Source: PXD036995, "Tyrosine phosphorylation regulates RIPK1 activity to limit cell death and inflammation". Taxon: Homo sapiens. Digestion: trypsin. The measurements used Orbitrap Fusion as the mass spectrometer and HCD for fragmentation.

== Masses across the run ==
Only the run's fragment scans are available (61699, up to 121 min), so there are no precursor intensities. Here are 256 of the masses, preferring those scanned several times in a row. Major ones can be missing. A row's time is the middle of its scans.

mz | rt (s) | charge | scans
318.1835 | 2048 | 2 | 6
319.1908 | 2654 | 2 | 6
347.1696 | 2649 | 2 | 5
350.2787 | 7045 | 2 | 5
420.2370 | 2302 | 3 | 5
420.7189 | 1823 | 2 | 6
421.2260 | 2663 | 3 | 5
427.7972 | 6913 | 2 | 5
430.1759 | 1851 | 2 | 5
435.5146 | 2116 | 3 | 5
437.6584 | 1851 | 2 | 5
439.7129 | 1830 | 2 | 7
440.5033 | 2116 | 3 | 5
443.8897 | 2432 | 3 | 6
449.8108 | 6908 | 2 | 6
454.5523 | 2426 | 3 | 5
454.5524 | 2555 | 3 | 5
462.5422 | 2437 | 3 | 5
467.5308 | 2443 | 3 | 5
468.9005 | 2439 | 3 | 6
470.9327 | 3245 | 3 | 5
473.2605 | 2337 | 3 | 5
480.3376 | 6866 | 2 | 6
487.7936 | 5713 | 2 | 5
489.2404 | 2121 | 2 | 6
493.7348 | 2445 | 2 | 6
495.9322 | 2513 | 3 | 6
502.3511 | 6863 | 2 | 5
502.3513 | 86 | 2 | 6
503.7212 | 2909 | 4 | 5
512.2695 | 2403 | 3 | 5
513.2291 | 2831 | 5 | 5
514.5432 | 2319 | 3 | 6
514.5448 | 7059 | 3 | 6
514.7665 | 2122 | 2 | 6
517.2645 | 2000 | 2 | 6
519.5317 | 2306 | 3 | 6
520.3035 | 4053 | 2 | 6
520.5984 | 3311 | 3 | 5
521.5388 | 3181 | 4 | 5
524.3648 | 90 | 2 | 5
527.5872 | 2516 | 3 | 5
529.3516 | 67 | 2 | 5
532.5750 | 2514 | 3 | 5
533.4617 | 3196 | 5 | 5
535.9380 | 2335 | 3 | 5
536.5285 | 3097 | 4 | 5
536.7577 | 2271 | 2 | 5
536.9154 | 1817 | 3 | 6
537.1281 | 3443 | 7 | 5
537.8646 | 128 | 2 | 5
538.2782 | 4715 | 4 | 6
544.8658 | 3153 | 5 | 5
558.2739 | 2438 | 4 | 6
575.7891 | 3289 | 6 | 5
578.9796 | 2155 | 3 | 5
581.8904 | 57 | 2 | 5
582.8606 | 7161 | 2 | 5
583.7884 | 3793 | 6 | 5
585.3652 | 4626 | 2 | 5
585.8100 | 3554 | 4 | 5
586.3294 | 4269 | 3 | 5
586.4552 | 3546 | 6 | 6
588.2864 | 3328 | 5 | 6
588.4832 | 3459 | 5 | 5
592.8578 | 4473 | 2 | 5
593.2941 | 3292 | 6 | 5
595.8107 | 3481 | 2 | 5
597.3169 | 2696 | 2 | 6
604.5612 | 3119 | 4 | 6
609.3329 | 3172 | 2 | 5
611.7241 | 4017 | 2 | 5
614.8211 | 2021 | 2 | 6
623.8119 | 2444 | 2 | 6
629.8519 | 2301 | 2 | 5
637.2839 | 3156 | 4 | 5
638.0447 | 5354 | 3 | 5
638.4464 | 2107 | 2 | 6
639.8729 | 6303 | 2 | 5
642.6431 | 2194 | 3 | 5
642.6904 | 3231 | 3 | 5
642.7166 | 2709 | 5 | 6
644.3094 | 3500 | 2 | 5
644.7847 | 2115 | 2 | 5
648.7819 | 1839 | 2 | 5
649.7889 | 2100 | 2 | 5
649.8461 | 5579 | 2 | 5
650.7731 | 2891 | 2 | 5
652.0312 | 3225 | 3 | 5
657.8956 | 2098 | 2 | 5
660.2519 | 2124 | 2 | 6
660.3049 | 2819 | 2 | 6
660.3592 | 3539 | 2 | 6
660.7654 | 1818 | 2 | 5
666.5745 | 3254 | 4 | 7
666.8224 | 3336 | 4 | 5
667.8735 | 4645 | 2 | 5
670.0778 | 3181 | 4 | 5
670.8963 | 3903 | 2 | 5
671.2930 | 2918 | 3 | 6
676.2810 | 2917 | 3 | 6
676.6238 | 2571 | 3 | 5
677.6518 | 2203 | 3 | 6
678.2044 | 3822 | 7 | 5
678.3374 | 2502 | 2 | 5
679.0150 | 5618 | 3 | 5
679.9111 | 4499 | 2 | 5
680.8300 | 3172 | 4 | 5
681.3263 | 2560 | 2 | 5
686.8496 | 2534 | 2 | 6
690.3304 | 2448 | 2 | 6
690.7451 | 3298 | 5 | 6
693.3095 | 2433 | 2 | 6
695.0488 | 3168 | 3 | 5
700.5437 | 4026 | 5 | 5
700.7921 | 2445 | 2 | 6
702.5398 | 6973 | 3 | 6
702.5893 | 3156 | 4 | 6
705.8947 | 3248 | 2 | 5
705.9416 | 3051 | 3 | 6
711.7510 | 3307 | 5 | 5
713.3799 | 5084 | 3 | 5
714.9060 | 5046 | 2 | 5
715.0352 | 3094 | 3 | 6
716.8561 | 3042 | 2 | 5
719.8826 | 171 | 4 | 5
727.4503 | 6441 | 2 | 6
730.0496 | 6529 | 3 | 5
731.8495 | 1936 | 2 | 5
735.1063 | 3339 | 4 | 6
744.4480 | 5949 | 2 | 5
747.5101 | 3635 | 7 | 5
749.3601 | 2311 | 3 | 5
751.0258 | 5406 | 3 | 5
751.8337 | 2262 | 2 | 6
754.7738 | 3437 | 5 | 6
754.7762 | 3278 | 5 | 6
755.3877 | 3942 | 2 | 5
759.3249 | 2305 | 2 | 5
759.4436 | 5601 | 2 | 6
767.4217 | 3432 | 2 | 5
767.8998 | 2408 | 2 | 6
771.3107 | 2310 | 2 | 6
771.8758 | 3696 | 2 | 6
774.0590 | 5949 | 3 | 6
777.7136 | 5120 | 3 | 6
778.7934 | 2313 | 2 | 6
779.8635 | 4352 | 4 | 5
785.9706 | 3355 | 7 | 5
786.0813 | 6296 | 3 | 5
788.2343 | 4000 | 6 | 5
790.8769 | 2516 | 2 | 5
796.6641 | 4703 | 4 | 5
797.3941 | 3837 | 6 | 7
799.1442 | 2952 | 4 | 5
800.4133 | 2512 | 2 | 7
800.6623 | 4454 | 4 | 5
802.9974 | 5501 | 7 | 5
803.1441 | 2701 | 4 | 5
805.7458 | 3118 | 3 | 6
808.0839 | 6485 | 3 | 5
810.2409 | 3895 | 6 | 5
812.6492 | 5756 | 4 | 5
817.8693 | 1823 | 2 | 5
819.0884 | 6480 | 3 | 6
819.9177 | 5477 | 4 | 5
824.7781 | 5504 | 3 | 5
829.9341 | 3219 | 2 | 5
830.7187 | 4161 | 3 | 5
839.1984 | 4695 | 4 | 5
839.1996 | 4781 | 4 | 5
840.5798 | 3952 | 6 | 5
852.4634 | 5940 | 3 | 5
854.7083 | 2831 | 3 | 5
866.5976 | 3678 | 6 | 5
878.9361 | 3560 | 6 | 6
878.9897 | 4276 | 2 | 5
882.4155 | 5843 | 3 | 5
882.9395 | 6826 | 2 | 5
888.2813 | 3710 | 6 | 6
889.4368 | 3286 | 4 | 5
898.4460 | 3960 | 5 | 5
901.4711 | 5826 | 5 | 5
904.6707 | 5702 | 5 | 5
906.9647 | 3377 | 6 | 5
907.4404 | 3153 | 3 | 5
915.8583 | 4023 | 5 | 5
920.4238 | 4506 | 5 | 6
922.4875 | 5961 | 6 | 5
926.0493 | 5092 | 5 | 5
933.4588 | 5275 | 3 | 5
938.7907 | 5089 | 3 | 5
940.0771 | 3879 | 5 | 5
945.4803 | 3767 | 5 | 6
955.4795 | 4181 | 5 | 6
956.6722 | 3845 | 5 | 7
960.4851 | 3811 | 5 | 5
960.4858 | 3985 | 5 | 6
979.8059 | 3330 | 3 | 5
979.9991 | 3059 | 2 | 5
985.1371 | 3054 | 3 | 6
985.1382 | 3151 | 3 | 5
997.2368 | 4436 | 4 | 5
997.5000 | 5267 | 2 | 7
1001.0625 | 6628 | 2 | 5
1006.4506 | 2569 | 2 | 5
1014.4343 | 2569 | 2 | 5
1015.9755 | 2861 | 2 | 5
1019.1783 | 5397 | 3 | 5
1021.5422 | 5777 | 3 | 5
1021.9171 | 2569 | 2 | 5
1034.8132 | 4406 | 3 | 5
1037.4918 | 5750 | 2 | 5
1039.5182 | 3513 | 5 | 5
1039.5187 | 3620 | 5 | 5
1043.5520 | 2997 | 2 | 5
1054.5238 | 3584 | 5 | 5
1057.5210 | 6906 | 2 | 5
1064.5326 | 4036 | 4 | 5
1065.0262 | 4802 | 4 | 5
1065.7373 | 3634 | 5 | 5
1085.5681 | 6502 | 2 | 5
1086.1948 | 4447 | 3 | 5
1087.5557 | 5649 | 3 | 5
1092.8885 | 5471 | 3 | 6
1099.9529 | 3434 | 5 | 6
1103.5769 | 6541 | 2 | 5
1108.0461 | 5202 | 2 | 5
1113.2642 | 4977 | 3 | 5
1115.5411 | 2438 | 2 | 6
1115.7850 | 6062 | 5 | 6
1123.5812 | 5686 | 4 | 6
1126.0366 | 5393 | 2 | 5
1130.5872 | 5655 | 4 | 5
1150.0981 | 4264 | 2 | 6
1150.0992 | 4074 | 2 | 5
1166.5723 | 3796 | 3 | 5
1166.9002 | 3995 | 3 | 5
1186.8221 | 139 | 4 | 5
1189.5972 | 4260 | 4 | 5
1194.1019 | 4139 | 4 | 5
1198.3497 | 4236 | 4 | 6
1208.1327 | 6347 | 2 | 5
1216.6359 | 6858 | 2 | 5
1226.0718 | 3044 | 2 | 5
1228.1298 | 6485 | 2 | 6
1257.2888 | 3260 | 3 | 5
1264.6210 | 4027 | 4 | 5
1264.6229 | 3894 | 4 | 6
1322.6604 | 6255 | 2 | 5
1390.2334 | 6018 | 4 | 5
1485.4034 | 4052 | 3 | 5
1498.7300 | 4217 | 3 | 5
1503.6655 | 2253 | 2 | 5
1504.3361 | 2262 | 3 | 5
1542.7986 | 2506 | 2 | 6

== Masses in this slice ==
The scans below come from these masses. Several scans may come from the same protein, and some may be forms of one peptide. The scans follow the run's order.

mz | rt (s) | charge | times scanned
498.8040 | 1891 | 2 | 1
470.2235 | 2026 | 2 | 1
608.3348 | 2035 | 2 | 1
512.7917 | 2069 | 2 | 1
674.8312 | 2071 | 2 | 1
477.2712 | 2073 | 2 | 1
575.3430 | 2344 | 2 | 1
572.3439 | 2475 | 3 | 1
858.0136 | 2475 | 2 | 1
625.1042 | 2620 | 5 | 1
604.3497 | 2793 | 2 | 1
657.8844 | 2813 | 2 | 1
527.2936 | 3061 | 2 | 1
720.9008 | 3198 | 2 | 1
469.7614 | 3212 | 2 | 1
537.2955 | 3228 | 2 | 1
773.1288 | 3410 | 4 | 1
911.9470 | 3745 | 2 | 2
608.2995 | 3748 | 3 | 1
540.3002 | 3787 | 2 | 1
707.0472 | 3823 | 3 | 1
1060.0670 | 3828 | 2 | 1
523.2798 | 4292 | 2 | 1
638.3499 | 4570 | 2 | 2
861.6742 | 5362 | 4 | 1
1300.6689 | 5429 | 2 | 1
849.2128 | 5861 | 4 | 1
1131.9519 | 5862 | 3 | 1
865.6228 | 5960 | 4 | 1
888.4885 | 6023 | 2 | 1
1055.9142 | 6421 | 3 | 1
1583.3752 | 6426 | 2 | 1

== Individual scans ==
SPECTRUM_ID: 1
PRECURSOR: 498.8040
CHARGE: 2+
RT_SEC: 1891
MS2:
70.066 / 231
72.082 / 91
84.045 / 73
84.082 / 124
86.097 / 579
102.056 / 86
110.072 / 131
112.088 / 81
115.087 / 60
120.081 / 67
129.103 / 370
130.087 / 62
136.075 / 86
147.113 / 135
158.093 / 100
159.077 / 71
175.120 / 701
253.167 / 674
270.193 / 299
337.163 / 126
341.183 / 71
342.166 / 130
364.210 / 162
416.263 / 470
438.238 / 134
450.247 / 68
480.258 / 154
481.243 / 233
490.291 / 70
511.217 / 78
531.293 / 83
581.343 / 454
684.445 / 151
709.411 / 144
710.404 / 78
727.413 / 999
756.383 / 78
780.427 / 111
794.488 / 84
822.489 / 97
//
Best candidate: LRPVDQLR
Confidence: near certain
Other candidates: none in contention
Fragment ions:
70.066,Imm-P
72.082,Imm-V
84.045,Imm-Q-NH3
86.097,Imm-L/I
112.088,Imm-R-NH3
158.093,y1-NH3+
175.120,y1+
253.167,b2-NH3+
270.193,b2+
364.210,y6++
416.263,y3+
490.291,p-NH3++
531.293,y4+
581.343,b5+
727.413,y6+
794.488,a7+
822.489,b7+

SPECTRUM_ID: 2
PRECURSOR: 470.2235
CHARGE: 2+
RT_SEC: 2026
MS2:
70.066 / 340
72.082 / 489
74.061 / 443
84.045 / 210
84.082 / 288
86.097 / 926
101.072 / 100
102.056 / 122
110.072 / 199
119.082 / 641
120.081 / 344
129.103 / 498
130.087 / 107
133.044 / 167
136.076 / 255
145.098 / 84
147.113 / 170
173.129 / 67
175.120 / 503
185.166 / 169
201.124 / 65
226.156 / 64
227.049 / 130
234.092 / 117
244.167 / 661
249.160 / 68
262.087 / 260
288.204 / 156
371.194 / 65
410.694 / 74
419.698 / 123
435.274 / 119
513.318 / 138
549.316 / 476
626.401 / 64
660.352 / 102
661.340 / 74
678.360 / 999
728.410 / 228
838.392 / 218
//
Best candidate: TC[Carbamidomethyl]ENFIR
Confidence: near certain
Other candidates: none in contention
Fragment ions:
74.061,a1+
84.045,Imm-E-H2O
86.097,Imm-L/I
102.056,Imm-E
120.081,Imm-F
133.044,Imm-C(cam)
175.120,y1+
234.092,a2+
262.087,b2+
288.204,y2+
410.694,y6-H2O++
419.698,y6++
435.274,y3+
549.316,y4+
660.352,y5-H2O+
661.340,y5-NH3+
678.360,y5+
838.392,y6+

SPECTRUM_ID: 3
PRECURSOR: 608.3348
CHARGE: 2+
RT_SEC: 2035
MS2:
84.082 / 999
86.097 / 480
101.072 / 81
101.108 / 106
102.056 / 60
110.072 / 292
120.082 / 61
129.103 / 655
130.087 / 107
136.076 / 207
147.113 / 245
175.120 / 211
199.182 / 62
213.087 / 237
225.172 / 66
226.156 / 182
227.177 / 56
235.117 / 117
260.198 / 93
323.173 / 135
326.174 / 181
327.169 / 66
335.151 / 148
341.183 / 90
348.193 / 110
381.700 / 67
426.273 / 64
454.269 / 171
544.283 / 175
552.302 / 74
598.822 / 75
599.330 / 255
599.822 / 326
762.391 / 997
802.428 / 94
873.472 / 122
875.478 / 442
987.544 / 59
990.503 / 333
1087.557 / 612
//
Best candidate: KPDLPQTNFR
Confidence: near certain
Other candidates: none in contention
Fragment ions:
84.082,Imm-K-NH3
86.097,Imm-L/I
101.072,Imm-Q
101.108,a1+
120.082,Imm-F
175.120,y1+
213.087,internal-PD
226.156,b2+
323.173,b3-H2O+
326.174,internal-PDL
327.169,internal-PQT
341.183,b3+
381.700,y6++
426.273,a4+
454.269,b4+
544.283,y9++
599.330,p-H2O++
599.822,p-NH3++
762.391,y6+
875.478,y7+
990.503,y8+
1087.557,y9+

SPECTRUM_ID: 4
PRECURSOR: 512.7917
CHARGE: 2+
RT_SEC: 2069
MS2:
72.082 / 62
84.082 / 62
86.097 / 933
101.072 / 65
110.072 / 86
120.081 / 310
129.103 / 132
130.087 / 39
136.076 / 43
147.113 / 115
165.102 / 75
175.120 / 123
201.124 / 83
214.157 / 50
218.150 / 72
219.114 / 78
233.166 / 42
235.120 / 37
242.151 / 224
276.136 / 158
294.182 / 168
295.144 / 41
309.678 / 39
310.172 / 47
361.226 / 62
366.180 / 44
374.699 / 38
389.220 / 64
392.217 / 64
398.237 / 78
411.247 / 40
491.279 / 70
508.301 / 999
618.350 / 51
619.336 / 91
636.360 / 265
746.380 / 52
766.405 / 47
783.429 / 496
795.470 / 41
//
Best candidate: AGIFQPHVR
Confidence: near certain
Other candidates: none in contention
Fragment ions:
72.082,Imm-V
86.097,Imm-L/I
101.072,a2+
110.072,Imm-H
120.081,Imm-F
175.120,y1+
214.157,a3+
235.120,internal-PH
242.151,b3+
276.136,internal-FQ
310.172,y5-NH3++
361.226,a4+
389.220,b4+
392.217,y6++
411.247,y3+
491.279,y4-NH3+
508.301,y4+
619.336,y5-NH3+
636.360,y5+
766.405,y6-NH3+
783.429,y6+

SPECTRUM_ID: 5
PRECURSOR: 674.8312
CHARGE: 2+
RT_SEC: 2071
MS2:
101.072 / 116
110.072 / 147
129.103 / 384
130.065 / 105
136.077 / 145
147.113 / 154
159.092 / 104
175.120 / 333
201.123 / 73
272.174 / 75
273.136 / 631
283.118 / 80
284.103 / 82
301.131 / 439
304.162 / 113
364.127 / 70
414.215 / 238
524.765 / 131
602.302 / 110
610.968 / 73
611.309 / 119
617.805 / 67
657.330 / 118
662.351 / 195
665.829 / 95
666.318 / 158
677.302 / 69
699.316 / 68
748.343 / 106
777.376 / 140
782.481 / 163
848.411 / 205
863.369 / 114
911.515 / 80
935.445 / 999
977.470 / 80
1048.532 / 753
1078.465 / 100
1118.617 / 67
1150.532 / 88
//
Best candidate: NWLSADTKEER
Confidence: near certain
Other candidates: none in contention
Fragment ions:
159.092,Imm-W
175.120,y1+
201.123,internal-LS
273.136,a2+
283.118,b2-H2O+
284.103,b2-NH3+
301.131,b2+
304.162,y2+
414.215,b3+
524.765,y9++
617.805,y10++
662.351,y5+
665.829,p-H2O++
666.318,p-NH3++
777.376,y6+
848.411,y7+
935.445,y8+
1048.532,y9+

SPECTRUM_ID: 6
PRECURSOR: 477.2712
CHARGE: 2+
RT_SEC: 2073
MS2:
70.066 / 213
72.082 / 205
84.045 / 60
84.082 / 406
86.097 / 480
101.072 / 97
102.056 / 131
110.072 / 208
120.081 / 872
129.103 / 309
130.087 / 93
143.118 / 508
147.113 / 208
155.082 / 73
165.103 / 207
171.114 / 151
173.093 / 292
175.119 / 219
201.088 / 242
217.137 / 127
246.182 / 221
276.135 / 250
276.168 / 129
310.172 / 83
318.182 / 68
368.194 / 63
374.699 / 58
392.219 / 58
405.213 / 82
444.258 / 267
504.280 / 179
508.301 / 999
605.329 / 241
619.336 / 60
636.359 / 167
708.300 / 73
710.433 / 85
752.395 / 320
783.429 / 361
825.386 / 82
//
Compared with scan 4, the neutral mass is about 71.04 Da lighter. Recurring here: that scan's y1+, y4+, y5+, y6+ and y6++. Moved by the same mass: that scan's b3+ to 171.114 (b2+ here), b4+ to 318.182 (b3+ here).
Best candidate: GIFQPHVR
Confidence: very likely
Other candidates: none in contention
Fragment ions:
70.066,Imm-P
72.082,Imm-V
84.045,Imm-Q-NH3
86.097,Imm-L/I
101.072,Imm-Q
110.072,Imm-H
120.081,Imm-F
143.118,a2+
171.114,b2+
175.119,y1+
276.135,internal-FQ
310.172,y5-NH3++
318.182,b3+
392.219,y6++
508.301,y4+
619.336,y5-NH3+
636.359,y5+
783.429,y6+

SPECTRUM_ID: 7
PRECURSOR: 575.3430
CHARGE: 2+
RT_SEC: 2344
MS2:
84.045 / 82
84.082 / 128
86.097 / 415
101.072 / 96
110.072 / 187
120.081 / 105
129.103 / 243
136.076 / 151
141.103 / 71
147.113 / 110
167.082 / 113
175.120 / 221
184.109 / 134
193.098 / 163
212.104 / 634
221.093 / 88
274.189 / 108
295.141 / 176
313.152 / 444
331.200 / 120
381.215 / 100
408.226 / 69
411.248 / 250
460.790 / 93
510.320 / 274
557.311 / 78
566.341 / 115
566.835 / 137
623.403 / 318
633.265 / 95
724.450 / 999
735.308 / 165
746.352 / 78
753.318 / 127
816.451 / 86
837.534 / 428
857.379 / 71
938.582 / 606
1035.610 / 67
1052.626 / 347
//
Best candidate: PNTLTLVHVR
Confidence: near certain
Other candidates: none in contention
Fragment ions:
86.097,Imm-L/I
110.072,Imm-H
175.120,y1+
184.109,a2+
212.104,b2+
274.189,y2+
295.141,b3-H2O+
313.152,b3+
408.226,b4-H2O+
411.248,y3+
460.790,y8-H2O++
510.320,y4+
566.341,p-H2O++
566.835,p-NH3++
623.403,y5+
724.450,y6+
837.534,y7+
938.582,y8+
1052.626,y9+

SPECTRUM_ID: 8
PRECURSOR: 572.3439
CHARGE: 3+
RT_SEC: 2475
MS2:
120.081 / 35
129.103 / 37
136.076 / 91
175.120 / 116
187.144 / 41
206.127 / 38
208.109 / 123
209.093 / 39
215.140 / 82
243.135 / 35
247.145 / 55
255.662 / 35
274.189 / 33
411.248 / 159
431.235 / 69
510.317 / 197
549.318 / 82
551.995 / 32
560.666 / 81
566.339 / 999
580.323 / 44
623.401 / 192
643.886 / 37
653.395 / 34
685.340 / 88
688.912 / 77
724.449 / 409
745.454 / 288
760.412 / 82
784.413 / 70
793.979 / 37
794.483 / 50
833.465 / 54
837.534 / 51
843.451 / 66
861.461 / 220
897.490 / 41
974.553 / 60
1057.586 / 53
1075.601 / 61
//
Against scan 7, the neutral mass is about 565.34 Da heavier. Shared peaks include that scan's y1+, y2+, y3+, y4+, y5+, y6+ and y7+.
Best candidate: QPLARPNTLTLVHVR
Confidence: near certain
Other candidates: none in contention
Fragment ions:
175.120,y1+
187.144,internal-TL-CO
206.127,y3++
208.109,b2-H2O+
209.093,b2-NH3+
215.140,internal-TL
247.145,y4-NH3++
255.662,y4++
274.189,y2+
411.248,y3+
431.235,b8-NH3++
510.317,y4+
549.318,b5-NH3+
566.339,b5+
623.401,y5+
643.886,b12-H2O++
653.395,y11++
688.912,y12++
724.449,y6+
745.454,y13++
760.412,b7-NH3+
793.979,y14++
794.483,y14++ isotope
837.534,y7+
861.461,b8-NH3+
974.553,b9-NH3+
1075.601,b10-NH3+

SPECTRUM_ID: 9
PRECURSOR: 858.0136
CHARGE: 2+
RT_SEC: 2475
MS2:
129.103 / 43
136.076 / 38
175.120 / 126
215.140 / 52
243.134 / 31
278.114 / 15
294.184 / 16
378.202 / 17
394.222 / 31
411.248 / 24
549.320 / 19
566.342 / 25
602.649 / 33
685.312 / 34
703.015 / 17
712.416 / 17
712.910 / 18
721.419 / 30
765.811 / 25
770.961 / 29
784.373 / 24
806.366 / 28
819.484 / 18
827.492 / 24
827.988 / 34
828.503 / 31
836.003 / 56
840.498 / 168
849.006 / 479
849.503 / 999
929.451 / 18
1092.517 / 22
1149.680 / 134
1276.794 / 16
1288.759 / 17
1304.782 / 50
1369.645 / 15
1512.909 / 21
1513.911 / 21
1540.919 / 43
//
The same neutral mass as scan 8, in a different charge state and at about the same time. Recurring here: scan 8's b5+, y1+ and y3+.
Best candidate: QPLARPNTLTLVHVR
Confidence: very likely
Other candidates: none in contention
Fragment ions:
175.120,y1+
215.140,internal-TL
394.222,y3-NH3+
411.248,y3+
549.320,b5-NH3+
566.342,b5+
712.416,b13-H2O++
712.910,b13-NH3++
721.419,b13++
770.961,b14++
849.006,p-H2O++
849.503,p-NH3++
1149.680,y10+
1288.759,y11-NH3+
1304.782,b12+
1512.909,a14+
1513.911,a14+ isotope
1540.919,b14+

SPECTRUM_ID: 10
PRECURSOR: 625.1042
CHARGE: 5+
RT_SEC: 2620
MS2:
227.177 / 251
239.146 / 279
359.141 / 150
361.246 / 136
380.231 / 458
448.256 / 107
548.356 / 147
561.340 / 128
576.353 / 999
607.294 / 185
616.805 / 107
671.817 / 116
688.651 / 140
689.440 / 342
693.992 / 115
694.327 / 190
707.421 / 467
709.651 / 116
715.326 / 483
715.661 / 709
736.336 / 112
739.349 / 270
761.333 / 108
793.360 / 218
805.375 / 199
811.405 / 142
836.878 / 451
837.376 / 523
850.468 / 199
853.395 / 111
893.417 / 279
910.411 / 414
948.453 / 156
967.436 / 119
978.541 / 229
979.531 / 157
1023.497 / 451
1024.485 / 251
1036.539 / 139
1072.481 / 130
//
Best candidate: KPGPPVLSSDPNM[Oxidation]LSNEEAGHHFEQM[Oxidation]LK
Confidence: very likely
Other candidates: none in contention
Fragment ions:
239.146,b5++
359.141,internal-PNM[Oxidation]
380.231,b4+
448.256,internal-PGPPV
548.356,a6+
561.340,internal-PGPPVL
576.353,b6+
607.294,y10++
671.817,y11++
689.440,b7+
715.326,y18+++
715.661,y18+++ isotope
736.336,y12++
793.360,y13++
811.405,y6+
836.878,y14++
837.376,y14++ isotope
893.417,y15++
978.541,b10+
1072.481,y18++

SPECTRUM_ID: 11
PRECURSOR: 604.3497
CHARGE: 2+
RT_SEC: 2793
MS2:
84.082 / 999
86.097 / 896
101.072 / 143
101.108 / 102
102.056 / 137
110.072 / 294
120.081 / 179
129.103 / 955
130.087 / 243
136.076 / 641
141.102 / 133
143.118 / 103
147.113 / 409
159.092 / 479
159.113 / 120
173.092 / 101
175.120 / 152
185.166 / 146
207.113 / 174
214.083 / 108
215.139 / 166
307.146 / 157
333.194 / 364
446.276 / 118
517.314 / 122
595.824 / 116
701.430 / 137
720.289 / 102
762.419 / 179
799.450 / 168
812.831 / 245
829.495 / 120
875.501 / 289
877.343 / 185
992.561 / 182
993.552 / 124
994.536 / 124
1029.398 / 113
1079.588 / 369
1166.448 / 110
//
Best candidate: KSYQALALWK
Confidence: near certain
Other candidates: none in contention
Fragment ions:
84.082,Imm-K-NH3
86.097,Imm-L/I
101.072,Imm-Q
101.108,a1+
129.103,y1-H2O+
130.087,y1-NH3+
136.076,Imm-Y
147.113,y1+
159.092,Imm-W
333.194,y2+
446.276,y3+
517.314,y4+
701.430,y6+
762.419,b7+
829.495,y7+
875.501,b8+
992.561,y8+
1079.588,y9+

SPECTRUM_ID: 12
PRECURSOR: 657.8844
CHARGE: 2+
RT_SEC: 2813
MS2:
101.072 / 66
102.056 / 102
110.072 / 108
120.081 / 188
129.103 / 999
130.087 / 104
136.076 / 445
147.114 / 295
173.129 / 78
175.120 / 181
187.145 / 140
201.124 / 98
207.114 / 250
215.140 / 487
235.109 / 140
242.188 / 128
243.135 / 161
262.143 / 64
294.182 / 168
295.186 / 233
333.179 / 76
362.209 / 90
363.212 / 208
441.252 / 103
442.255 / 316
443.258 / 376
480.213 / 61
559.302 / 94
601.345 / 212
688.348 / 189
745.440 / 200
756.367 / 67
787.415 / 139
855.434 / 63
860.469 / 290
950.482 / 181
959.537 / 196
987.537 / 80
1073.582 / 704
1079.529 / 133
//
Best candidate: IKNVDC[Propionamide]VLLAR
Confidence: likely
Other candidates: none in contention
Fragment ions:
175.120,y1+
242.188,b2+
601.345,y10++
745.440,y6+
860.469,y7+
959.537,y8+
1073.582,y9+

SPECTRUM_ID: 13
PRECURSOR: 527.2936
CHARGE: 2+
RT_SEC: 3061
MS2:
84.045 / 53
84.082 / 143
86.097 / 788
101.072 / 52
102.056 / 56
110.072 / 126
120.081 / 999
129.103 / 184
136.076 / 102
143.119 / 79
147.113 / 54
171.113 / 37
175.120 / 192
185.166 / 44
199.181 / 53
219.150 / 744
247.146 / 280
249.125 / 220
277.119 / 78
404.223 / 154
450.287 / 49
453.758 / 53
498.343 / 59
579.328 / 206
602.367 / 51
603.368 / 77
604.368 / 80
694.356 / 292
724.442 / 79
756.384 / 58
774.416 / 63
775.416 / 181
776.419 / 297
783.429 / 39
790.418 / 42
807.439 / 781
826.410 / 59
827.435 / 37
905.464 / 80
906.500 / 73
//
Best candidate: FVLDEFKR
Confidence: very likely
Other candidates: none in contention
Fragment ions:
84.045,Imm-E-H2O
84.082,Imm-K-NH3
86.097,Imm-L/I
102.056,Imm-E
120.081,Imm-F
175.120,y1+
219.150,a2+
247.146,b2+
249.125,internal-EF-CO
277.119,internal-EF
404.223,y6++
450.287,y3+
453.758,y7++
579.328,y4+
694.356,y5+
790.418,y6-NH3+
807.439,y6+

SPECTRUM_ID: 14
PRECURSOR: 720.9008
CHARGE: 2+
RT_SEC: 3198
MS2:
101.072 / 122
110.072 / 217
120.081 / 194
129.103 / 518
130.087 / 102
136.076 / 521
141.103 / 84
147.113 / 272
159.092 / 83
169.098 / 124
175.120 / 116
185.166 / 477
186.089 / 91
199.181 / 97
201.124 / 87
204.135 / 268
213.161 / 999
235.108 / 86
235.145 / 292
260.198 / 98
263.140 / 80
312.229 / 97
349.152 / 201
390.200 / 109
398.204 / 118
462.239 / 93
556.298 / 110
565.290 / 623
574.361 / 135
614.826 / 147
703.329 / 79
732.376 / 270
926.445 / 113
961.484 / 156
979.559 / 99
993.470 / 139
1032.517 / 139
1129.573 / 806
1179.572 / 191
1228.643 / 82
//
Best candidate: NAYIKDDTLFLK
Confidence: very likely
Other candidates: none in contention
Fragment ions:
120.081,Imm-F
129.103,y1-H2O+
130.087,y1-NH3+
136.076,Imm-Y
147.113,y1+
186.089,b2+
260.198,y2+
349.152,b3+
462.239,b4+
979.559,y8+

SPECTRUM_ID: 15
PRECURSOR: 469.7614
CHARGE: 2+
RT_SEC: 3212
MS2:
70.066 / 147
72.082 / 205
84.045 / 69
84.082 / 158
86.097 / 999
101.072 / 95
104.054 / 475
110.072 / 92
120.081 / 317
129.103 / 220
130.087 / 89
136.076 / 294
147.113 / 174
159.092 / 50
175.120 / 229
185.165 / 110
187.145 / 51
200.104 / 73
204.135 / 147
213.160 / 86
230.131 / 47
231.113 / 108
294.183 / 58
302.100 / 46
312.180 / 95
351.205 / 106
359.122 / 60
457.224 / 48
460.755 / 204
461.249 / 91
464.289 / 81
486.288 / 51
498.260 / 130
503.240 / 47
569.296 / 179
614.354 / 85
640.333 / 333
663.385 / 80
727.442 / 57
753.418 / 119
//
Best candidate: QFAQLFGK
Confidence: near certain
Other candidates: none in contention
Fragment ions:
84.045,Imm-Q-NH3
84.082,Imm-K-NH3
86.097,Imm-L/I
101.072,a1+
120.081,Imm-F
129.103,y1-H2O+
130.087,y1-NH3+
147.113,y1+
204.135,y2+
351.205,y3+
457.224,b4-H2O+
460.755,p-H2O++
461.249,p-NH3++
464.289,y4+
663.385,y6+
Likely also present: MGDADYLAAWHR [z=3] - y1+ 175.120, y2+ 312.180, y3+ 498.260, y4+ 569.296, y5+ 640.333, y6+ 753.418

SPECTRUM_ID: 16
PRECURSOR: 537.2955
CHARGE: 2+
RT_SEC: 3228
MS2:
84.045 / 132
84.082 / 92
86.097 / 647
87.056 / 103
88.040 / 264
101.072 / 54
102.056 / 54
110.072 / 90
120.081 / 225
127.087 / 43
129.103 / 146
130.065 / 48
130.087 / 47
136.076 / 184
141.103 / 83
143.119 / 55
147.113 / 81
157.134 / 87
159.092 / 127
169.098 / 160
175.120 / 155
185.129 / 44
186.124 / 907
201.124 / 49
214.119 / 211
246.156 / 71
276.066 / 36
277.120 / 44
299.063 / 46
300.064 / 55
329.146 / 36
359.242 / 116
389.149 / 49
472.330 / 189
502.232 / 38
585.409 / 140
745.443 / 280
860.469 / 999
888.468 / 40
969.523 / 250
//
Best candidate: NVDC[Propionamide]VLLAR
Confidence: likely
Other candidates: none in contention
Fragment ions:
86.097,Imm-L/I
87.056,a1+
88.040,Imm-D
157.134,internal-LA-CO
175.120,y1+
185.129,internal-LA
186.124,a2+
214.119,b2+
246.156,y2+
329.146,b3+
359.242,y3+
389.149,internal-VDC[Propionamide]
472.330,y4+
502.232,internal-DC[Propionamide]VL
745.443,y6+
860.469,y7+

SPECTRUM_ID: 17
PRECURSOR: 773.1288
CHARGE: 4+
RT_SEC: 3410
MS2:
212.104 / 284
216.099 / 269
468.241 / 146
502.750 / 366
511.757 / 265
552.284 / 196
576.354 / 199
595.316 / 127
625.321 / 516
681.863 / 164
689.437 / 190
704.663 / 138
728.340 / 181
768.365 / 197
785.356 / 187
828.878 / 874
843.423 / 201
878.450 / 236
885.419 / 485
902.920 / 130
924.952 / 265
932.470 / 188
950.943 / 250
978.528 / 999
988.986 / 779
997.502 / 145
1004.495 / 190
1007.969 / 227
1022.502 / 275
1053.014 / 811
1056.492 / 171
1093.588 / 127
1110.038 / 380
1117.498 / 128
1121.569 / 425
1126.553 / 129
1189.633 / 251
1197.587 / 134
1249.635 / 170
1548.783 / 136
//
Relative to scan 10, this peptide measures about 32.00 Da lighter. Shared peaks include scan 10's b6+, b7+ and b10+. Shifted by that mass, divided by the ion's charge: scan 10's y18++ to 1056.492, y18+++ to 704.663.
Best candidate: KPGPPVLSSDPNMLSNEEAGHHFEQMLK
Confidence: very likely
Other candidates: none in contention
Fragment ions:
212.104,internal-PN
576.354,b6+
595.316,b12++
689.437,b7+
704.663,y18+++
728.340,y12++
785.356,y13++
828.878,y14++
885.419,y15++
932.470,y7+
950.943,y16++
978.528,b10+
1007.969,y17++
1056.492,y18++
1126.553,y9+
1189.633,b12+
1197.587,y10+

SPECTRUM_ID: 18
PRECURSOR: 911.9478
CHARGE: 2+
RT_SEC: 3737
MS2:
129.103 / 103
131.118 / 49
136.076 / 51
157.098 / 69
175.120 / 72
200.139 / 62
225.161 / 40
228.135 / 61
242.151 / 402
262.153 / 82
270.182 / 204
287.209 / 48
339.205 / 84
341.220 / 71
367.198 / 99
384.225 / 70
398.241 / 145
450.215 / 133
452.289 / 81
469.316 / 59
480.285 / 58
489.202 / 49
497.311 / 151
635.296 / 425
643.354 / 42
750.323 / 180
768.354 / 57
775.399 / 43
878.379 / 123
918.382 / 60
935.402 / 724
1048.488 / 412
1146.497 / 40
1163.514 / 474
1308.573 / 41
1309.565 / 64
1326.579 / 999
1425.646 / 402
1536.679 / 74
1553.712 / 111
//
Best candidate: GVIQVYDLGQDGQGMSR
Confidence: near certain
Other candidates: none in contention
Fragment ions:
129.103,a2+
136.076,Imm-Y
157.098,b2+
175.120,y1+
200.139,internal-QV-CO
228.135,internal-QV
242.151,internal-IQ
262.153,y2+
270.182,b3+
341.220,internal-VIQ
398.241,b4+
450.215,y4+
469.316,a5+
480.285,b5-NH3+
497.311,b5+
635.296,y6+
643.354,b6-NH3+
750.323,y7+
768.354,y14-H2O++
775.399,b7+
878.379,y8+
918.382,y9-NH3+
935.402,y9+
1048.488,y10+
1146.497,y11-NH3+
1163.514,y11+
1308.573,y12-H2O+
1309.565,y12-H2O+ isotope
1326.579,y12+
1425.646,y13+
1536.679,y14-NH3+
1553.712,y14+

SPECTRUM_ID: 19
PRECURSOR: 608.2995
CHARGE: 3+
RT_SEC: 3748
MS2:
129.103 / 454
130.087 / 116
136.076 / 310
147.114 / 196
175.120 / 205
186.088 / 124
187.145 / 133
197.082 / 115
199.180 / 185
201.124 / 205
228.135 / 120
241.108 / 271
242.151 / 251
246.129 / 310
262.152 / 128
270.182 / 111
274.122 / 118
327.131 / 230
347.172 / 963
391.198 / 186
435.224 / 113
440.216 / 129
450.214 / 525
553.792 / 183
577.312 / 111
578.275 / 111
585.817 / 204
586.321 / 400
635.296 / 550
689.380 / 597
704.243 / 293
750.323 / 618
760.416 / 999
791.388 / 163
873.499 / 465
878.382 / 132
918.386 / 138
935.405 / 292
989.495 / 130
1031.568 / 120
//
The same neutral mass as scan 18, in a different charge state and at about the same time. The peaks in common include that scan's b3+, y1+, y2+, y4+, y6+, y7+, y8+ and y9+.
Best candidate: GVIQVYDLGQDGQGMSR
Confidence: near certain
Other candidates: none in contention
Fragment ions:
129.103,a2+
136.076,Imm-Y
175.120,y1+
262.152,y2+
270.182,b3+
391.198,internal-QVY
450.214,y4+
578.275,y5+
635.296,y6+
750.323,y7+
878.382,y8+
918.386,y9-NH3+
935.405,y9+

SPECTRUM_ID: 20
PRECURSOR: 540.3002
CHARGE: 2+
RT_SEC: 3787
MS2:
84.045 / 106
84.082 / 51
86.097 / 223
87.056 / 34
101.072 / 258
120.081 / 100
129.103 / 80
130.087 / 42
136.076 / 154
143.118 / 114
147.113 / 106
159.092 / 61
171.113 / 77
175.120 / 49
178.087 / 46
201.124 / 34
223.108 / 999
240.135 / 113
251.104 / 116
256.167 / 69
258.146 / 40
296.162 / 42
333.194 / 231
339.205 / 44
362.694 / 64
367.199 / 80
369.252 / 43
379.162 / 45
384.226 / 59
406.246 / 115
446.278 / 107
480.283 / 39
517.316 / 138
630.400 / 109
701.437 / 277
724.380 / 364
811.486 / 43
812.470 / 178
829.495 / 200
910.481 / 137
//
Against scan 11, this peptide measures about 128.10 Da lighter. Recurring here: that scan's y1+, y2+, y3+, y4+, y6+ and y7+.
Best candidate: SYQALALWK
Confidence: near certain
Other candidates: none in contention
Fragment ions:
84.045,Imm-Q-NH3
84.082,Imm-K-NH3
86.097,Imm-L/I
101.072,Imm-Q
129.103,y1-H2O+
130.087,y1-NH3+
136.076,Imm-Y
147.113,y1+
159.092,Imm-W
223.108,a2+
251.104,b2+
256.167,internal-ALA
333.194,y2+
369.252,internal-ALAL
379.162,b3+
384.226,internal-QALA
446.278,y3+
517.316,y4+
630.400,y5+
701.437,y6+
812.470,y7-NH3+
829.495,y7+

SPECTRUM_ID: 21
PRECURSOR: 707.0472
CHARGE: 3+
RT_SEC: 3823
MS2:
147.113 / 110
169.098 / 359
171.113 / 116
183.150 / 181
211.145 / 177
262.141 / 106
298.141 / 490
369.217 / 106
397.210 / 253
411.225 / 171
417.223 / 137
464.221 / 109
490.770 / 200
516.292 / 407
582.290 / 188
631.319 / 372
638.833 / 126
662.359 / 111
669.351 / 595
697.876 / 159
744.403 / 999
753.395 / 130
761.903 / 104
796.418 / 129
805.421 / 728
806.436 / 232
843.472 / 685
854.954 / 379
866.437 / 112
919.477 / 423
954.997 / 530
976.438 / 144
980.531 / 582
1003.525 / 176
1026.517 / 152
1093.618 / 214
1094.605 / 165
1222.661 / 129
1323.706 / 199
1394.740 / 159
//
Best candidate: IPAEVSQATELHVLDVAGNR
Confidence: near certain
Other candidates: none in contention
Fragment ions:
169.098,internal-PA
171.113,internal-VA
183.150,a2+
211.145,b2+
298.141,internal-PAE
397.210,internal-PAEV
411.225,b4+
417.223,y4+
490.770,y9++
516.292,y5+
631.319,y6+
638.833,b12++
662.359,y12++
669.351,y19+++
697.876,y13++
744.403,y7+
753.395,y14-NH3++
761.903,y14++
796.418,b8+
805.421,y15++
843.472,y8+
854.954,y16++
919.477,y17++
954.997,y18++
980.531,y9+
1003.525,y19++
1026.517,b10+
1093.618,y10+
1222.661,y11+
1323.706,y12+
1394.740,y13+

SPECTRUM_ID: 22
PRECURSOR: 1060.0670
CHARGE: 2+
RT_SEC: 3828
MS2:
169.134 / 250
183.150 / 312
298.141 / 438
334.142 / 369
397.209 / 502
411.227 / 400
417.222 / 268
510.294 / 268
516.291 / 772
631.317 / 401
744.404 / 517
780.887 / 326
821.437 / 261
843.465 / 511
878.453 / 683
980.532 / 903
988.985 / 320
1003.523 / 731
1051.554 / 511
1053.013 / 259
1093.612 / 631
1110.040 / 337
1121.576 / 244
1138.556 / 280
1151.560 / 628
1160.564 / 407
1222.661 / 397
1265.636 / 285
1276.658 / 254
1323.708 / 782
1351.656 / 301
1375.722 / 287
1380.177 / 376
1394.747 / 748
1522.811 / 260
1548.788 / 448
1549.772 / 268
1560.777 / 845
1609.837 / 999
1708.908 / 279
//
Same neutral mass as scan 21, at another charge and at about the same time. The peaks in common include scan 21's y7+, y8+, y9+, y10+, y11+, y12+, y13+ and y19++.
Best candidate: IPAEVSQATELHVLDVAGNR
Confidence: near certain
Other candidates: none in contention
Fragment ions:
183.150,a2+
298.141,internal-PAE
397.209,internal-PAEV
411.227,b4+
417.222,y4+
510.294,b5+
516.291,y5+
631.317,y6+
744.404,y7+
843.465,y8+
980.532,y9+
1003.523,y19++
1051.554,p-NH3++
1093.612,y10+
1222.661,y11+
1276.658,b12+
1323.708,y12+
1375.722,b13+
1394.747,y13+
1522.811,y14+
1609.837,y15+
1708.908,y16+

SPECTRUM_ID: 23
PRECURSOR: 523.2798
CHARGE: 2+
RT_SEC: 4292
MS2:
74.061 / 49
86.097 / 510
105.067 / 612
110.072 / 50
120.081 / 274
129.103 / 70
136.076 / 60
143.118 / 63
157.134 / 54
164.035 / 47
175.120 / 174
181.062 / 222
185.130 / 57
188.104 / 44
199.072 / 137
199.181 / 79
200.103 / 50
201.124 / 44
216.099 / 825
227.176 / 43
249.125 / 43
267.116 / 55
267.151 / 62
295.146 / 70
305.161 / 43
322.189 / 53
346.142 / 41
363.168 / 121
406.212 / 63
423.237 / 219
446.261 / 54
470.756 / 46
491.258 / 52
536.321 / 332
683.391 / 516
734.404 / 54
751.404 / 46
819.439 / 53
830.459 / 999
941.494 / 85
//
Best candidate: SQFFITFR
Confidence: near certain
Other candidates: none in contention
Fragment ions:
74.061,Imm-T
86.097,Imm-L/I
120.081,Imm-F
175.120,y1+
188.104,a2+
199.072,b2-NH3+
216.099,b2+
249.125,internal-TF
267.151,internal-FF-CO
295.146,internal-FF
305.161,y2-NH3+
322.189,y2+
346.142,b3-NH3+
363.168,b3+
406.212,y3-NH3+
423.237,y3+
470.756,y7-H2O++
536.321,y4+
683.391,y5+
830.459,y6+
941.494,y7-NH3+

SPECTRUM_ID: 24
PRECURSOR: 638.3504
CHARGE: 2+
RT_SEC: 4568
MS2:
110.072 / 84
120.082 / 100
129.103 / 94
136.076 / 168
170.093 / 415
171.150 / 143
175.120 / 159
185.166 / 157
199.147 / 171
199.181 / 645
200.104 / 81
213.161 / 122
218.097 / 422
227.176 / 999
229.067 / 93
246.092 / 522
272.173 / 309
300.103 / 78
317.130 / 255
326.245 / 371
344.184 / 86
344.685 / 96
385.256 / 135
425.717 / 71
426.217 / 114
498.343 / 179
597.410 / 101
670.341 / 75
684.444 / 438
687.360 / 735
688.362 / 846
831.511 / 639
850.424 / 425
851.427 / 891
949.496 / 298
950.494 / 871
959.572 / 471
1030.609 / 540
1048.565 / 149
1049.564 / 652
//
Best candidate: NMAQFSVLLPR
Confidence: near certain
Other candidates: none in contention
Fragment ions:
120.082,Imm-F
175.120,y1+
218.097,a2+
229.067,b2-NH3+
246.092,b2+
272.173,y2+
300.103,b3-NH3+
317.130,b3+
385.256,y3+
498.343,y4+
597.410,y5+
684.444,y6+
831.511,y7+
959.572,y8+
1030.609,y9+
Likely also present: LLVVYPWTQR [z=2] - b2+ 227.176, b3+ 326.245, y5+ 687.360, y6+ 850.424, y7+ 949.496, y8+ 1048.565

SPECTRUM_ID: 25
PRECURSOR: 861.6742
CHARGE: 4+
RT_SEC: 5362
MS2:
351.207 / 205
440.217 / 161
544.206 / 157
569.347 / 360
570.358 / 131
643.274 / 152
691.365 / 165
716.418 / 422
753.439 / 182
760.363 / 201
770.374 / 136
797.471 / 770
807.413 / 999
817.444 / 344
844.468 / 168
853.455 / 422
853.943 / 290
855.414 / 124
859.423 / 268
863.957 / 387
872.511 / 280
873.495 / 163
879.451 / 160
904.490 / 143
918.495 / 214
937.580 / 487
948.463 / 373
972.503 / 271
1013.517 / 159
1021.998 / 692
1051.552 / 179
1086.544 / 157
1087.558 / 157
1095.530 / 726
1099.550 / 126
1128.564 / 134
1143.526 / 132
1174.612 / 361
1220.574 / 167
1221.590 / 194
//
Best candidate: unidentified

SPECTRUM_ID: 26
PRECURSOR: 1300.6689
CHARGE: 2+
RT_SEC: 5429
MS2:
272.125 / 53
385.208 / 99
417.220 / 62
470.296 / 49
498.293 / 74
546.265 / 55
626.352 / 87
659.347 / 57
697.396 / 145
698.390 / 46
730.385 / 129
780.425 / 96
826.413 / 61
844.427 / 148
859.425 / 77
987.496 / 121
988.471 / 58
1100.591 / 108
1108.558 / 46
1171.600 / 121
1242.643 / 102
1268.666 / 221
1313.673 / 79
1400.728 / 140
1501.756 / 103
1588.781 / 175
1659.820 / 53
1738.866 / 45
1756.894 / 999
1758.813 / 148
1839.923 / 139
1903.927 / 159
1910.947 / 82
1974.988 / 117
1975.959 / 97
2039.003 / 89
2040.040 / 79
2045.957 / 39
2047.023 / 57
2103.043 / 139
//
Best candidate: PSSLLGAAM[Oxidation]PASTSAAALQEALENAGR
Confidence: very likely
Other candidates: none in contention
Fragment ions:
272.125,b3+
385.208,b4+
417.220,y4+
470.296,a5+
498.293,b5+
546.265,y5+
626.352,b7+
659.347,y6+
697.396,b8+
730.385,y7+
780.425,b9-CH4SO+
826.413,b9-H2O+
844.427,b9+
859.425,y8+
987.496,y9+
1100.591,y10+
1108.558,y23++
1171.600,y11+
1242.643,y12+
1313.673,y13+
1400.728,y14+
1501.756,y15+
1588.781,y16+
1659.820,y17+
1738.866,y18-H2O+
1756.894,y18+
1839.923,y19-CH4SO+
1903.927,y19+
1910.947,y20-CH4SO+
1974.988,y20+
2045.957,y21+
2103.043,y22+

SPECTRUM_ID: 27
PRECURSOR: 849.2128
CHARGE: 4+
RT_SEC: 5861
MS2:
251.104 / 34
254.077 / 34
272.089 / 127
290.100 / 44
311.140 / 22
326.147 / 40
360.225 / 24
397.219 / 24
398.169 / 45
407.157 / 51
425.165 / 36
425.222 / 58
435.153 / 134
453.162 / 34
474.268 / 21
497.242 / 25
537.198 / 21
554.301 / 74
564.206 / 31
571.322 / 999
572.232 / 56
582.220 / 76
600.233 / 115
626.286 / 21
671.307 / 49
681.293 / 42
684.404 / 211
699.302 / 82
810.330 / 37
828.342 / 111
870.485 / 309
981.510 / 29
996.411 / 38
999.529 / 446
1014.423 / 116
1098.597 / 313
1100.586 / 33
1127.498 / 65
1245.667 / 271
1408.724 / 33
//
Best candidate: SVFKPIVQIAVIENSESLDC[Carbamidomethyl]QLLAVTHAGVR
Confidence: toss-up
Other candidates: none in contention
Fragment ions:
397.219,y8-NH3++

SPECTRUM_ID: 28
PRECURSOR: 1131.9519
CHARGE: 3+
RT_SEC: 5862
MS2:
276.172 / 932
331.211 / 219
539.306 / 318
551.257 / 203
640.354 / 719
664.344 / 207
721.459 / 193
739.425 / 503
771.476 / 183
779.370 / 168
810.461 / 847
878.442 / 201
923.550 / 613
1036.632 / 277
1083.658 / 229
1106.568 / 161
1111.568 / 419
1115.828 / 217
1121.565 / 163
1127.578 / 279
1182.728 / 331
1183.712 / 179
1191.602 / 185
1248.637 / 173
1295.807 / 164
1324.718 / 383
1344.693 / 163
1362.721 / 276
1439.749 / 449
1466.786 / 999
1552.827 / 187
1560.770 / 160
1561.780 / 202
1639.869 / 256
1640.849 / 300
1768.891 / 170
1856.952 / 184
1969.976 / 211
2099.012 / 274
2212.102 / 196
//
Best candidate: SVFKPIVQIAVIENSESLDC[Carbamidomethyl]QLLAVTHAGVR
Confidence: near certain
Other candidates: none in contention
Fragment ions:
276.172,internal-FK
331.211,y3+
539.306,y5+
640.354,y6+
739.425,y7+
771.476,b7+
810.461,y8+
923.550,y9+
1036.632,y10+
1083.658,b10+
1106.568,y20++
1182.728,b11+
1191.602,y22++
1295.807,b12+
1324.718,y12+
1439.749,y13+
1466.786,y27++
1552.827,y14+
1639.869,y15+
1768.891,y16+
1969.976,y18+
2099.012,y19+
2212.102,y20+

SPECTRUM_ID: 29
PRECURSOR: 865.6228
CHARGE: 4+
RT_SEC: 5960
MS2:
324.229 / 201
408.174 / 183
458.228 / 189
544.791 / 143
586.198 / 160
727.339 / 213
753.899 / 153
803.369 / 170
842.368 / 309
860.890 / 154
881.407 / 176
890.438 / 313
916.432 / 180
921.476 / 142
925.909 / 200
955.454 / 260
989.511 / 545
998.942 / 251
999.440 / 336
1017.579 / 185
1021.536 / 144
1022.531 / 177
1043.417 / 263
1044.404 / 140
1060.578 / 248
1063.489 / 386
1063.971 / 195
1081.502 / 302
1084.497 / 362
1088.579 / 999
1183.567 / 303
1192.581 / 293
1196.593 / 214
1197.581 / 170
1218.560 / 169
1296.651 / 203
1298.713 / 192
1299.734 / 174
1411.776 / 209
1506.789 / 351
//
Best candidate: LSGAEPDDEEYQEFEEMLEHAESAQDFASR
Confidence: toss-up
Other candidates: none in contention
Fragment ions:
458.228,b5+
860.890,y15++
881.407,y8+
998.942,y17++
999.440,y17++ isotope
1043.417,b10+
1063.489,y10-H2O+
1081.502,y10+
1218.560,y11+

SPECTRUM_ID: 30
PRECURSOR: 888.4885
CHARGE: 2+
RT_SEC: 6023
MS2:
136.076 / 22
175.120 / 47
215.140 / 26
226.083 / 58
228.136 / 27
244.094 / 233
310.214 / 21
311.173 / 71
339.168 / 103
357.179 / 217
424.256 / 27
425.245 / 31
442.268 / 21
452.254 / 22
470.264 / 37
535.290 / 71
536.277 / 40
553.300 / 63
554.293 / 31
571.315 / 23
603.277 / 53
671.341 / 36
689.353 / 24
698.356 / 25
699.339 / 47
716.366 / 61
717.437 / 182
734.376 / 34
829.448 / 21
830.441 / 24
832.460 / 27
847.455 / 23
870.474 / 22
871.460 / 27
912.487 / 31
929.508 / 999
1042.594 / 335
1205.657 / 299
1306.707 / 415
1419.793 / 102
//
Best candidate: ENLLTYLPDSLTQLR
Confidence: near certain
Other candidates: none in contention
Fragment ions:
136.076,Imm-Y
175.120,y1+
215.140,internal-LT
226.083,b2-H2O+
228.136,internal-NL
244.094,b2+
339.168,b3-H2O+
357.179,b3+
442.268,a4+
452.254,b4-H2O+
470.264,b4+
553.300,b5-H2O+
571.315,b5+
716.366,b6-H2O+
734.376,b6+
829.448,b7-H2O+
830.441,b7-NH3+
832.460,y7+
847.455,b7+
912.487,y8-NH3+
929.508,y8+
1042.594,y9+
1205.657,y10+
1306.707,y11+
1419.793,y12+

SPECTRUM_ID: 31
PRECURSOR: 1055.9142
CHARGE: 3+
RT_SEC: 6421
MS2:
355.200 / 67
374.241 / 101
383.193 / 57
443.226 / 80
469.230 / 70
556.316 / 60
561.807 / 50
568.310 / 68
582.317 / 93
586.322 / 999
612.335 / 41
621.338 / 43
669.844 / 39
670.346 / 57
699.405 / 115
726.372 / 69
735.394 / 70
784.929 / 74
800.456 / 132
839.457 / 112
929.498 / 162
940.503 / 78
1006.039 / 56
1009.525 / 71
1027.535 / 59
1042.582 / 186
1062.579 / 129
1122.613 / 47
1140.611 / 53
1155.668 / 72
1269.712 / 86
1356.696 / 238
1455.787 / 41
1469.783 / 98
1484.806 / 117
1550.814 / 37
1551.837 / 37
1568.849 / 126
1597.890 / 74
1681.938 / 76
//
Best candidate: LPEEISGLTSLTDLVISQNLLETIPDGIGK
Confidence: near certain
Other candidates: none in contention
Fragment ions:
374.241,y4+
383.193,internal-IPDG
443.226,internal-ISQN
469.230,b4+
568.310,y6-H2O+
582.317,b5+
586.322,y6+
699.405,y7+
726.372,b7+
800.456,y8+
839.457,b8+
929.498,y9+
940.503,b9+
1009.525,b10-H2O+
1027.535,b10+
1042.582,y10+
1122.613,b11-H2O+
1140.611,b11+
1155.668,y11+
1269.712,y12+
1356.696,b13+
1469.783,b14+
1484.806,y14+
1568.849,b15+
1597.890,y15+
1681.938,b16+

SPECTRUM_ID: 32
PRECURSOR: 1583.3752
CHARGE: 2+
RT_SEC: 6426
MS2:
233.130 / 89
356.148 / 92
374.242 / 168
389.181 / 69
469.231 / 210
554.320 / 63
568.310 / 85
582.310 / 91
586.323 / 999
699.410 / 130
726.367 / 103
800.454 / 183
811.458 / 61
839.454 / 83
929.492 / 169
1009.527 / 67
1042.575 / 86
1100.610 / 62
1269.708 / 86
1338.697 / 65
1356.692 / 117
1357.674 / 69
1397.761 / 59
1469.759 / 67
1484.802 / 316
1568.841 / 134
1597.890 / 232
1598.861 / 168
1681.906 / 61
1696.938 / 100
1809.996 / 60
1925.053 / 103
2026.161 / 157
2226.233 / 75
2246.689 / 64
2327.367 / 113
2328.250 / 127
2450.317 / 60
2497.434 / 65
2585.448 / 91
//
The same neutral mass as scan 31, in a different charge state and at about the same time. The peaks in common include scan 31's y6+, y7+, y8+, y9+, y10+, y12+, y14+ and y15+.
Best candidate: LPEEISGLTSLTDLVISQNLLETIPDGIGK
Confidence: near certain
Other candidates: none in contention
Fragment ions:
356.148,internal-PEE
374.242,y4+
469.231,b4+
554.320,a5+
568.310,y6-H2O+
582.310,b5+
586.323,y6+
699.410,y7+
726.367,b7+
800.454,y8+
811.458,a8+
839.454,b8+
929.492,y9+
1009.527,b10-H2O+
1042.575,y10+
1269.708,y12+
1338.697,b13-H2O+
1356.692,b13+
1397.761,y13+
1469.759,b14+
1484.802,y14+
1568.841,b15+
1597.890,y15+
1681.906,b16+
1696.938,y16+
1809.996,y17+
1925.053,y18+
2226.233,y21+
2450.317,b23-NH3+

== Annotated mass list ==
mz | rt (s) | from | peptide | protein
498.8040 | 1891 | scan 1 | LRPVDQLR | NUP155
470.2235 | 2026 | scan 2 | TC[Carbamidomethyl]ENFIR | PPIL2
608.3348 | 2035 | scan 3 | KPDLPQTNFR | PPIL2
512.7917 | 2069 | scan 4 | AGIFQPHVR | NUP155
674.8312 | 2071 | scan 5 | NWLSADTKEER | ANLN
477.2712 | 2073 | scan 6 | GIFQPHVR | NUP155
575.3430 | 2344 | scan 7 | PNTLTLVHVR | NUP155
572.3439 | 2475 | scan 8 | QPLARPNTLTLVHVR | NUP155
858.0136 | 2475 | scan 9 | QPLARPNTLTLVHVR | NUP155
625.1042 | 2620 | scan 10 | KPGPPVLSSDPNM[Oxidation]LSNEEAGHHFEQM[Oxidation]LK | NUP155
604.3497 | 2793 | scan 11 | KSYQALALWK | NUP155
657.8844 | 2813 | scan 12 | IKNVDC[Propionamide]VLLAR (uncertain) | MTAP, if the peptide is right
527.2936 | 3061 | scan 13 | FVLDEFKR | EEF1G
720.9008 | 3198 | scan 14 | NAYIKDDTLFLK | TRAF5
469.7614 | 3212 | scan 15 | QFAQLFGK | TRAF5
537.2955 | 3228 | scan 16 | NVDC[Propionamide]VLLAR (uncertain) | MTAP, if the peptide is right
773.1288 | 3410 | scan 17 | KPGPPVLSSDPNMLSNEEAGHHFEQMLK | NUP155
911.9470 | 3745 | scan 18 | GVIQVYDLGQDGQGMSR | NUP155
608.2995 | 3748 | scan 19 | GVIQVYDLGQDGQGMSR | NUP155
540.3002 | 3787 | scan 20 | SYQALALWK | NUP155
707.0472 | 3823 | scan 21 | IPAEVSQATELHVLDVAGNR | LRRC1
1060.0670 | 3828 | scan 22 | IPAEVSQATELHVLDVAGNR | LRRC1
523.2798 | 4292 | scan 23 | SQFFITFR | PPIL2
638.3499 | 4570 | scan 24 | NMAQFSVLLPR | MTAP
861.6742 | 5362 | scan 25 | unlabelled | -
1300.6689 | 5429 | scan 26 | PSSLLGAAM[Oxidation]PASTSAAALQEALENAGR | NUP155
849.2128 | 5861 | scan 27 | SVFKPIVQIAVIENSESLDC[Carbamidomethyl]QLLAVTHAGVR (uncertain) | NUP155, if the peptide is right
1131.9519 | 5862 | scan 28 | SVFKPIVQIAVIENSESLDC[Carbamidomethyl]QLLAVTHAGVR | NUP155
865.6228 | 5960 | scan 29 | LSGAEPDDEEYQEFEEMLEHAESAQDFASR (uncertain) | VMP1, if the peptide is right
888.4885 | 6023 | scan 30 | ENLLTYLPDSLTQLR | LRRC1
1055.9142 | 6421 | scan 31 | LPEEISGLTSLTDLVISQNLLETIPDGIGK | LRRC1
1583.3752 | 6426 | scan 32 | LPEEISGLTSLTDLVISQNLLETIPDGIGK | LRRC1

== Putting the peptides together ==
- Scans 1, 4, 6, 7, 8, 9, 10, 11, 17, 18, 19, 20, 26 and 28: 11 peptides of Nuclear pore complex protein Nup155 (NUP155, O75694). These scans cover residues 2-28, 154-162, 298-314, 337-367, 377-391, 514-521, 787-796 and 998-1025 of its 1391 residues. Scan 27 may belong here too.
- Scans 2, 3 and 23: 3 peptides of RING-type E3 ubiquitin-protein ligase PPIL2 (PPIL2, Q13356). These scans cover residues 26-35, 303-309 and 378-385 of its 520 residues.
- Scans 14 and 15: 2 peptides of TNF receptor-associated factor 5 (TRAF5, O00463). These scans cover residues 294-301 and 535-546 of its 557 residues.
- Scans 21, 22, 30, 31 and 32: 3 peptides of Leucine-rich repeat-containing protein 1 (LRRC1, Q9BTT6). These scans cover residues 160-174, 235-264 and 350-369 of its 524 residues.